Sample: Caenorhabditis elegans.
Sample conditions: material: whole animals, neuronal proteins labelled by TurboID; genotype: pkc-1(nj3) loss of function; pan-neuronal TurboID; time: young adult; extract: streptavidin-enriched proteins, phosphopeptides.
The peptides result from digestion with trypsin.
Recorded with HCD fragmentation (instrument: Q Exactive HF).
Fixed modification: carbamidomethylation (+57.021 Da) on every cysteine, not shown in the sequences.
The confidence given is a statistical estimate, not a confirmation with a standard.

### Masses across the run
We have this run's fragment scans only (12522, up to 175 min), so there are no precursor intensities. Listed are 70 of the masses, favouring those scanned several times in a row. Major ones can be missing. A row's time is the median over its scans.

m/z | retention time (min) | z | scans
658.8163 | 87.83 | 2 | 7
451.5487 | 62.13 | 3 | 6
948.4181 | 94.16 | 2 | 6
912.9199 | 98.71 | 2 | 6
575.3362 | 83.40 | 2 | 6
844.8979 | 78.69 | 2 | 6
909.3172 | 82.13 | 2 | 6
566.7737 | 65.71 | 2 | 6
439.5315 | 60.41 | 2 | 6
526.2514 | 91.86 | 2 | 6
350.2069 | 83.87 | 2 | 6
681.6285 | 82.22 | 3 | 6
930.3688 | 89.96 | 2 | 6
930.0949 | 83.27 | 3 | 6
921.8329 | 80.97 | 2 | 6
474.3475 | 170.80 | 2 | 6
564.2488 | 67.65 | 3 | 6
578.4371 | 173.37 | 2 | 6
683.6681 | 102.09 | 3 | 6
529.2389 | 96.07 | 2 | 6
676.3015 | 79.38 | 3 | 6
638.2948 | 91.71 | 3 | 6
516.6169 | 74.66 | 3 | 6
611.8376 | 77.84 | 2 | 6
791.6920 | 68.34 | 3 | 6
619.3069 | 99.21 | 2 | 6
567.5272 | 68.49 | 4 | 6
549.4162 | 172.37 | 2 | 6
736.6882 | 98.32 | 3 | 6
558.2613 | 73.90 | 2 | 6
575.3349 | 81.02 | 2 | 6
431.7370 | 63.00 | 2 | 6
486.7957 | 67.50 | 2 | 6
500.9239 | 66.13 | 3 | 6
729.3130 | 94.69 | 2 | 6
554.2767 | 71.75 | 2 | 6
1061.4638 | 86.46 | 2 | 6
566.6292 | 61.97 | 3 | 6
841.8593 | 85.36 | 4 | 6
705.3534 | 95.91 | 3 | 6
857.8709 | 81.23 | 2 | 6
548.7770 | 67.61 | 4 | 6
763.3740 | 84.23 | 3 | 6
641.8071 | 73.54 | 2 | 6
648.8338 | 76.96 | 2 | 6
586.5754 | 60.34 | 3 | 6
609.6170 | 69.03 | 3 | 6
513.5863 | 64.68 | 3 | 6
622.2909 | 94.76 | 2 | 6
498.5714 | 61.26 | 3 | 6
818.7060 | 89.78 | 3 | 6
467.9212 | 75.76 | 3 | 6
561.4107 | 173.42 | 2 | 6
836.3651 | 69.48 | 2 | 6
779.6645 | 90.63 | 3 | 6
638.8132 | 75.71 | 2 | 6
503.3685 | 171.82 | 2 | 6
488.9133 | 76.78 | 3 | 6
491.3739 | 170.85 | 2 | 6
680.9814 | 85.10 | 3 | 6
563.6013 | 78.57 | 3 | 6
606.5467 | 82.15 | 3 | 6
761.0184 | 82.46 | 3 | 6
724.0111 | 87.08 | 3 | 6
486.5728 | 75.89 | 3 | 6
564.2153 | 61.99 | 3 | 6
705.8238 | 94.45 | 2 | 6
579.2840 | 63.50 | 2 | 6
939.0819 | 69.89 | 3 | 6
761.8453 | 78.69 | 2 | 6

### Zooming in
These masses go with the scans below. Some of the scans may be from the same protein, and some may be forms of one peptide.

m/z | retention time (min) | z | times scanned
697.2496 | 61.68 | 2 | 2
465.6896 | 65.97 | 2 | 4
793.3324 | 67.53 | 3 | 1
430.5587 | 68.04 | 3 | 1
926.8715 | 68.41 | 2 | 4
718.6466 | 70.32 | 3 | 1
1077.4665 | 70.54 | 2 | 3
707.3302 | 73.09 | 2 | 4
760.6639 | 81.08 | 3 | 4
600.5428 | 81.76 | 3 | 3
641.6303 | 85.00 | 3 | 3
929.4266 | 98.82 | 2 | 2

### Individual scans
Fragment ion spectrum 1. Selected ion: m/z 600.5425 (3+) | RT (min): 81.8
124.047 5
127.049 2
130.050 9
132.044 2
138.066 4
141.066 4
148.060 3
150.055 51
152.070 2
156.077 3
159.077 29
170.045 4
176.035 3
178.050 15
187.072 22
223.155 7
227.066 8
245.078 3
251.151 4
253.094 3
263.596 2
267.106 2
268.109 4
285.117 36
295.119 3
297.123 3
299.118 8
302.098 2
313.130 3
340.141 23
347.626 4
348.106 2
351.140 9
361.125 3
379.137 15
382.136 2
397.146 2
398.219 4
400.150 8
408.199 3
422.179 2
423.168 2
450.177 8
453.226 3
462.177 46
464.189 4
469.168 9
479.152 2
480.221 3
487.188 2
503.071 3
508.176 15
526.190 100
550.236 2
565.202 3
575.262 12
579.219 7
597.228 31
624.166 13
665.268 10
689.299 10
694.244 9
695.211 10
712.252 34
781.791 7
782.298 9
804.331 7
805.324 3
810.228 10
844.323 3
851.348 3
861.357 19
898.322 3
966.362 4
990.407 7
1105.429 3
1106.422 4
Best candidate: not identified

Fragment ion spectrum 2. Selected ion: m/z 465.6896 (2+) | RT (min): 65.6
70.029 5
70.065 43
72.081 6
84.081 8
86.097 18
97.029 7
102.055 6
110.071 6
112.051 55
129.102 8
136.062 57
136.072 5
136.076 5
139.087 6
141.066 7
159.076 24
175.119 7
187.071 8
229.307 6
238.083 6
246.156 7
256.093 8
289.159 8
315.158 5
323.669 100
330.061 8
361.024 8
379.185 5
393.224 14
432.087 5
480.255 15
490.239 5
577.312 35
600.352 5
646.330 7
Best candidate: GES(+79.97)PSFAR
Estimated probability: 0.99
From: SAX-2 (sax-2, Q5UBX5)
Peaks accounted for: 323.669: y6-H3PO4++; 70.065: imm(P); 577.312: y5; 159.076: a2; 480.255: y4; 393.224: y3; 187.071: b2; 256.093: b3-H3PO4; 289.159: y5++; 246.156: y2; 175.119: y1; 646.330: y6-H3PO4; 102.055: imm(E)

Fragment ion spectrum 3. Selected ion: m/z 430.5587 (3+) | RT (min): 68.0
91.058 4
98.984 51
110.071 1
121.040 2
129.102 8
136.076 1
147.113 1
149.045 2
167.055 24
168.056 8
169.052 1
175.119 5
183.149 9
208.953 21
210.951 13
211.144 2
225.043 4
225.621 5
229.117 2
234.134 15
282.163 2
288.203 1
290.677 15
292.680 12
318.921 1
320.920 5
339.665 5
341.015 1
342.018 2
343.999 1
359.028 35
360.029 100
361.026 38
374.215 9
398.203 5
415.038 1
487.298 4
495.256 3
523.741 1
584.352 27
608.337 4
Best candidate: KEAS(+79.97)PIPIAQR
Estimated probability: 0.99
From: RRM domain-containing protein (rbm-25, H2L2D0)
Peaks accounted for: 584.352: y5; 292.680: y5++; 374.215: y3; 398.203: b4-H3PO4; 175.119: y1; 487.298: y4; 608.337: b6-H3PO4; 495.256: b5-H3PO4

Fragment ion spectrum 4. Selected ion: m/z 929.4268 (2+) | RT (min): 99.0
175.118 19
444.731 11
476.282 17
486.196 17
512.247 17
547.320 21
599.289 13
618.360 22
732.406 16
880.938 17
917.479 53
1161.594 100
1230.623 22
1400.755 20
Best candidate: SGAGSGLS(+79.97)PFGQNAASTIR
Estimated probability: 0.95
From: Intermediate filament protein ifa-1 (ifa-1, P90901)
Peaks accounted for: 1161.594: y11; 917.479: y9; 1230.623: y12-H3PO4; 618.360: y6; 547.320: y5; 175.118: y1; 512.247: b7-H2O; 476.282: y4; 732.406: y7; 599.289: b8-H3PO4

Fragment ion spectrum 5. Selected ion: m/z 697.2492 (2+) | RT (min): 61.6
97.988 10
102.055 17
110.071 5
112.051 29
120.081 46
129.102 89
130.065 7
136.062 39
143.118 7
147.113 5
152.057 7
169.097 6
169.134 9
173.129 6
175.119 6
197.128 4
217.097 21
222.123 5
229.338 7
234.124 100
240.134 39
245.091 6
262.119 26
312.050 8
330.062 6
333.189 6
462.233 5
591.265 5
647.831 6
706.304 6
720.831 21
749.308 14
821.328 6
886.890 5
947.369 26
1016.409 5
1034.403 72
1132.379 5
Best candidate: NFSGS(+79.97)DDEESAR
Estimated probability: 0.95
Also possible: NFS(+79.97)GSDDEESAR (prob. 0.05)
Positional isomers that this scan does not fully resolve.
From: Bromo domain-containing protein (pbrm-1, G5EEY5)
Fragments explained for the first candidate: 234.124: a2; 1034.403: y10-H3PO4; 120.081: imm(F); 262.119: b2; 947.369: y9-H3PO4; 102.055: imm(E); 245.091: b2-NH3; 821.328: y7; 706.304: y6; 333.189: y3; 175.119: y1; 462.233: y4; 1132.379: y10

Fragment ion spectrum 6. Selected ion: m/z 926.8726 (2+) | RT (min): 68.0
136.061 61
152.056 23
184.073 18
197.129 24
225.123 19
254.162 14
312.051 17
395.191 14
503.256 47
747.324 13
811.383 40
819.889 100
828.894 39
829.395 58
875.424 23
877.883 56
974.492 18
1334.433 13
Best candidate: (+42.01)-S(+79.97)LSTNSS(+79.97)VKEDEAQR
Estimated probability: 0.20
Also possible: (+42.01)-S(+79.97)LST(+79.97)NSSVKEDEAQR (prob. 0.10); (+42.01)-S(+79.97)LSTNS(+79.97)SVKEDEAQR (prob. 0.10); (+42.01)-S(+79.97)LS(+79.97)TNSSVKEDEAQR (prob. 0.10)
Positional isomers that this scan does not fully resolve.
From: Protein kinase C-like 2 (pkc-2, P90980), if the peptide is right
Fragments explained for the first candidate: 877.883: parent-H3PO4++; 503.256: y4; 875.424: y7; 225.123: b2-H3PO4; 974.492: y8; 747.324: y6

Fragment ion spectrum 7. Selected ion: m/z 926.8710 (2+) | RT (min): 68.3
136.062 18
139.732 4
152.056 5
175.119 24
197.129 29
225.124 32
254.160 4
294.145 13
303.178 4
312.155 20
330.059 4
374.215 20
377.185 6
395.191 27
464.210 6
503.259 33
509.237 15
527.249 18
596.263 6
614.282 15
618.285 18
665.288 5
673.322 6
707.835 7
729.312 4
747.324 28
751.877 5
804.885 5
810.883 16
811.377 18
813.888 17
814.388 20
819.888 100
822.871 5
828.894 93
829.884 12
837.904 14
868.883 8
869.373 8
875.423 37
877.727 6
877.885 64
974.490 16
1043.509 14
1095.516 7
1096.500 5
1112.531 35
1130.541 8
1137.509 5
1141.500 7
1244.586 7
Best candidate: (+42.01)-SLS(+79.97)TNSS(+79.97)VKEDEAQR
Estimated probability: 0.55
Also possible: (+42.01)-S(+79.97)LSTNSS(+79.97)VKEDEAQR (prob. 0.40)
Positional isomers that this scan does not fully resolve.
From: Protein kinase C-like 2 (pkc-2, P90980)
Fragments explained for the first candidate: 877.885: parent-H3PO4++; 875.423: y7; 503.259: y4; 225.124: b2-H2O; 747.324: y6; 175.119: y1; 312.155: b3-H3PO4; 374.215: y3; 618.285: y5; 527.249: b5-H3PO4; 974.490: y8; 614.282: b6-H3PO4; 1043.509: y9-H3PO4; 1130.541: y10-H3PO4; 1244.586: y11-H3PO4; 1141.500: y9; 673.322: y12-H3PO4++; 729.312: y6-H2O; 303.178: y2

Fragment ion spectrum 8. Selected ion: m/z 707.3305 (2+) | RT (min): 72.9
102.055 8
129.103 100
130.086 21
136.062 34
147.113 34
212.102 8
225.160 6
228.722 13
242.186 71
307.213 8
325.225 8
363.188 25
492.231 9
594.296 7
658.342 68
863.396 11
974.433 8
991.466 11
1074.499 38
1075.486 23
Best candidate: KLT(+79.97)QELEESEK
Estimated probability: 0.99
From: UNC93-like protein MFSD11 (CELE_ZK6.6, B1GRL2)
Peaks accounted for: 129.103: y1-H2O; 242.186: b2; 658.342: parent-H3PO4++; 1074.499: y9-H3PO4; 147.113: y1; 363.188: y3; 130.086: y1-NH3; 863.396: y7; 991.466: y8; 492.231: y4; 325.225: b3-H3PO4; 974.433: y8-NH3; 102.055: imm(E); 594.296: y10-H3PO4++; 225.160: b2-NH3

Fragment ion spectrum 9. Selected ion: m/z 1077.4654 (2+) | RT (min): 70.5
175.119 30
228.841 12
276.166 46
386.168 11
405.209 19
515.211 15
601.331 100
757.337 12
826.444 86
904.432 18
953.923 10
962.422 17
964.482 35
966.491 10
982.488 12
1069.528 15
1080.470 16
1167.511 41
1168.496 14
Best candidate: TEPSSNEELSSS(+79.97)PQPVETR
Estimated probability: 0.85
Also possible: TEPSSNEELSS(+79.97)SPQPVETR (prob. 0.05)
Positional isomers that this scan does not fully resolve.
From: BEN domain-containing protein (CELE_F12F6.1, G5EE62)
Fragments explained for the first candidate: 601.331: y5; 826.444: y7; 276.166: y2; 1167.511: y10; 175.119: y1; 405.209: y3; 962.422: y17++; 1080.470: y9; 1069.528: y10-H3PO4; 515.211: internal PSSNE; 982.488: y9-H3PO4; 386.168: internal PSSN

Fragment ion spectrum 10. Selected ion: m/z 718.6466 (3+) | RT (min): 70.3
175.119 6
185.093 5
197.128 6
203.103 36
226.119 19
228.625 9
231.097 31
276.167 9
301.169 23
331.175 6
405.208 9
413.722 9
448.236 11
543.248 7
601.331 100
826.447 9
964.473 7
Same neutral mass as scan 9, at another charge and at about the same time. The peaks in common include that scan's y1, y2, y3, y5 and y7.
Best candidate: TEPSSNEELSSS(+79.97)PQPVETR
Estimated probability: 0.70
Also possible: TEPSSNEELSS(+79.97)SPQPVETR (prob. 0.05); TEPSSNEELS(+79.97)SSPQPVETR (prob. 0.05)
Positional isomers that this scan does not fully resolve.
From: BEN domain-containing protein (CELE_F12F6.1, G5EE62)
Fragments explained for the first candidate: 601.331: y5; 203.103: a2; 231.097: b2; 301.169: y5++; 226.119: internal PQ; 448.236: y8-H3PO4++; 276.167: y2; 405.208: y3; 826.447: y7; 413.722: y7++; 175.119: y1; 197.128: internal PV; 185.093: internal PS

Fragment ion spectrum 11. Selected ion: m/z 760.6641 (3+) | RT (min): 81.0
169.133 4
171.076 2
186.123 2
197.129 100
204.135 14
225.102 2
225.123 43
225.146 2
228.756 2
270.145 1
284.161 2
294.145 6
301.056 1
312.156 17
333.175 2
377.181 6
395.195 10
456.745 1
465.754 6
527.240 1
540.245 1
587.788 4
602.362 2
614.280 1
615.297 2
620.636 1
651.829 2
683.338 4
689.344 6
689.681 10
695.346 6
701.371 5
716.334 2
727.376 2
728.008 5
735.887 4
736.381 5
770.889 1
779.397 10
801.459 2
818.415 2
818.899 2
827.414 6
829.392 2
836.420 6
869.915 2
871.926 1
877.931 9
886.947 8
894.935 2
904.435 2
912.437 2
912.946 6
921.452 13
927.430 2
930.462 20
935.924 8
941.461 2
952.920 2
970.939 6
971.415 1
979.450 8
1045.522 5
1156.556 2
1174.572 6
Best candidate: (+42.01)-S(+79.97)LSTNSS(+79.97)VKEDEAQRIEGK
Estimated probability: 0.95
From: Protein kinase C-like 2 (pkc-2, P90980)
Peaks accounted for: 225.123: b2-H3PO4; 930.462: y17-H3PO4++; 312.156: b3-H3PO4; 204.135: y2; 779.397: y14-H3PO4++; 886.947: y16-H3PO4++; 979.450: y17++; 935.924: y16++; 1174.572: y10; 836.420: y15-H3PO4++; 465.754: y8++; 970.939: y17-NH3++; 728.008: parent-H3PO4+++; 701.371: y12++; 1045.522: y9; 735.887: y13-H3PO4++; 587.788: y10++; 333.175: y3; 651.829: y11++; 927.430: y16-NH3++; 186.123: y2-H2O; 602.362: y5; 801.459: y7; 1156.556: y10-H2O; 614.280: b6-H3PO4; 456.745: y8-H2O++; 527.240: b5-H3PO4

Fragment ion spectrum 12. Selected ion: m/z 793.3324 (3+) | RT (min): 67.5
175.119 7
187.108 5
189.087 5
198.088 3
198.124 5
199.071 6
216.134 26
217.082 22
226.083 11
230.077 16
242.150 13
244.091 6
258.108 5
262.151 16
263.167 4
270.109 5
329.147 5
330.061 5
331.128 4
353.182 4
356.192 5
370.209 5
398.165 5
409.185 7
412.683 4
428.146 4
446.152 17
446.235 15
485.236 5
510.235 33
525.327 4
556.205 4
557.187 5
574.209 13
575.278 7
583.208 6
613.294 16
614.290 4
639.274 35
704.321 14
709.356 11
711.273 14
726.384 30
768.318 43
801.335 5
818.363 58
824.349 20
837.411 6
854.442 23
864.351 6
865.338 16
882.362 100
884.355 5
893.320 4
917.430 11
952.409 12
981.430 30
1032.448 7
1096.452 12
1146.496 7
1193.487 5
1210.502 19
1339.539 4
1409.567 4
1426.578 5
Best candidate: SKS(+79.97)AEQLQSENDVNEETM(+15.99)SR
Estimated probability: 0.95
Also possible: S(+79.97)KSAEQLQSENDVNEETM(+15.99)SR (prob. 0.05)
Positional isomers that this scan does not fully resolve.
From: SAX-2 (sax-2, Q5UBX5)
Fragments explained for the first candidate: 882.362: y7; 818.363: y7-CH4SO; 768.318: y6; 639.274: y5; 510.235: y4; 726.384: b7-H3PO4; 981.430: y8; 216.134: b2; 854.442: b8-H3PO4; 217.082: internal SE; 824.349: b7; 1210.502: y10; 446.152: internal SEND; 613.294: b6-H3PO4; 230.077: internal ND; 262.151: y2; 865.338: y7-NH3; 446.235: y4-CH4SO; 711.273: b6; 704.321: y6-CH4SO; 242.150: internal QL; 952.409: b8; 1096.452: y9; 917.430: y8-CH4SO; 226.083: internal EN-H2O; 575.278: y5-CH4SO; 175.119: y1; 1146.496: y10-CH4SO; 409.185: y3; 864.351: y7-H2O; 199.071: internal SE-H2O; 583.208: b5; 244.091: internal EN; 370.209: internal QLQ; 329.147: internal AEQ; 356.192: b4-H3PO4; 189.087: internal SE-CO; 1426.578: y12; 485.236: b5-H3PO4; 258.108: internal EQ; 1193.487: y10-NH3; 198.124: b2-H2O; 1339.539: y11; 1409.567: y12-NH3; 412.683: b7++

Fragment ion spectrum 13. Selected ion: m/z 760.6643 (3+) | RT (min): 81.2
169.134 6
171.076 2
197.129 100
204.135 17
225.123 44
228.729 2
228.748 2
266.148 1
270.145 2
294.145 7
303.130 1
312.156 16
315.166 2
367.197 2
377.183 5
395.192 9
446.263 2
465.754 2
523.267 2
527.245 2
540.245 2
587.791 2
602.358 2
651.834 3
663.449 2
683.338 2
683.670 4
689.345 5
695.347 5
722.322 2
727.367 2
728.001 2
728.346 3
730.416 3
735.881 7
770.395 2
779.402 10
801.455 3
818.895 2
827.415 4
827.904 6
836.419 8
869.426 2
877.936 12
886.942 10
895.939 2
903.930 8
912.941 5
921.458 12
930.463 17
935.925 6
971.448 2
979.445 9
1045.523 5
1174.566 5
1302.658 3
The same precursor as scan 11 and at about the same time. The peaks in common include scan 11's y7, y8++, y9, y10, y10++, y11++, y16++ and y17++.
Best candidate: (+42.01)-S(+79.97)LSTNSS(+79.97)VKEDEAQRIEGK
Estimated probability: 0.85
Also possible: (+42.01)-S(+79.97)LSTNS(+79.97)SVKEDEAQRIEGK (prob. 0.10)
Positional isomers that this scan does not fully resolve.
From: Protein kinase C-like 2 (pkc-2, P90980)
Fragments explained for the first candidate: 225.123: b2-H3PO4; 930.463: y17-H3PO4++; 204.135: y2; 312.156: b3-H3PO4; 886.942: y16-H3PO4++; 779.402: y14-H3PO4++; 979.445: y17++; 836.419: y15-H3PO4++; 735.881: y13-H3PO4++; 935.925: y16++; 1174.566: y10; 1045.523: y9; 801.455: y7; 651.834: y11++; 1302.658: y11; 730.416: y6; 728.001: parent-H3PO4+++; 523.267: y9++; 527.245: b5-H3PO4; 446.263: y4; 602.358: y5; 465.754: y8++; 587.791: y10++; 315.166: y3-H2O; 303.130: internal STN

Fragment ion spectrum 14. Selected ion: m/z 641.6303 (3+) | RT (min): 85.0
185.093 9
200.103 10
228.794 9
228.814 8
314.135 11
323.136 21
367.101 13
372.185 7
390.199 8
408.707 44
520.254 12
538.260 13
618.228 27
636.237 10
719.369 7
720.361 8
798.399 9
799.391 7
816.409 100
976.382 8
Best candidate: AQS(+79.97)PATPSSSLPTDIENK
Estimated probability: 0.85
From: Poly(U)-binding-splicing factor rnp-6 (rnp-6, Q9N3S4)
Peaks accounted for: 816.409: y7; 408.707: y7++; 618.228: b6-H2O; 367.101: b3; 538.260: b6-H3PO4; 314.135: internal PTD; 200.103: b2; 636.237: b6; 185.093: internal PS; 798.399: y7-H2O; 390.199: y3; 976.382: b10-H2O; 719.369: y6; 372.185: y3-H2O; 799.391: y7-NH3

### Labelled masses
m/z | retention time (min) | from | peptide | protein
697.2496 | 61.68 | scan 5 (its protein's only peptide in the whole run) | NFSGS(+79.97)DDEESAR (site uncertain) | pbrm-1 (rests on one peptide)
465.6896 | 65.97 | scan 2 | GES(+79.97)PSFAR | sax-2
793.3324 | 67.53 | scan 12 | SKS(+79.97)AEQLQSENDVNEETM(+15.99)SR (site uncertain) | sax-2
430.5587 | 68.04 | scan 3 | KEAS(+79.97)PIPIAQR | rbm-25
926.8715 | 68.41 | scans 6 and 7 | (+42.01)-SLS(+79.97)TNSS(+79.97)VKEDEAQR (site uncertain) | pkc-2
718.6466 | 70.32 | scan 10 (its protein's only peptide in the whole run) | TEPSSNEELSSS(+79.97)PQPVETR (site uncertain) | BEN domain-containing protein (G5EE62) (rests on one peptide)
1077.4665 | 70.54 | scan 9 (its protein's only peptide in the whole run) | TEPSSNEELSSS(+79.97)PQPVETR (site uncertain) | BEN domain-containing protein (G5EE62) (rests on one peptide)
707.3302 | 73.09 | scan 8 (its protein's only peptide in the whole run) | KLT(+79.97)QELEESEK | UNC93-like protein MFSD11 (B1GRL2) (rests on one peptide)
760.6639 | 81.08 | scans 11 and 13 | (+42.01)-S(+79.97)LSTNSS(+79.97)VKEDEAQRIEGK | pkc-2
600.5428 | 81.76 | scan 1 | unassigned | -
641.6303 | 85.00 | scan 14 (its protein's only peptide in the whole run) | AQS(+79.97)PATPSSSLPTDIENK | rnp-6 (rests on one peptide)
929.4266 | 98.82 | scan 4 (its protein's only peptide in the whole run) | SGAGSGLS(+79.97)PFGQNAASTIR | ifa-1 (rests on one peptide)

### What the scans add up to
- Scans 2 and 12: 2 peptides of SAX-2 (sax-2, Q5UBX5). These scans cover residues 1725-1732 and 1951-1970 of its 2914 residues.
- Scans 7, 11 and 13: 2 peptides of Protein kinase C-like 2 (pkc-2, P90980). These scans cover residues 2-20 of its 682 residues. Scan 6 may belong here too.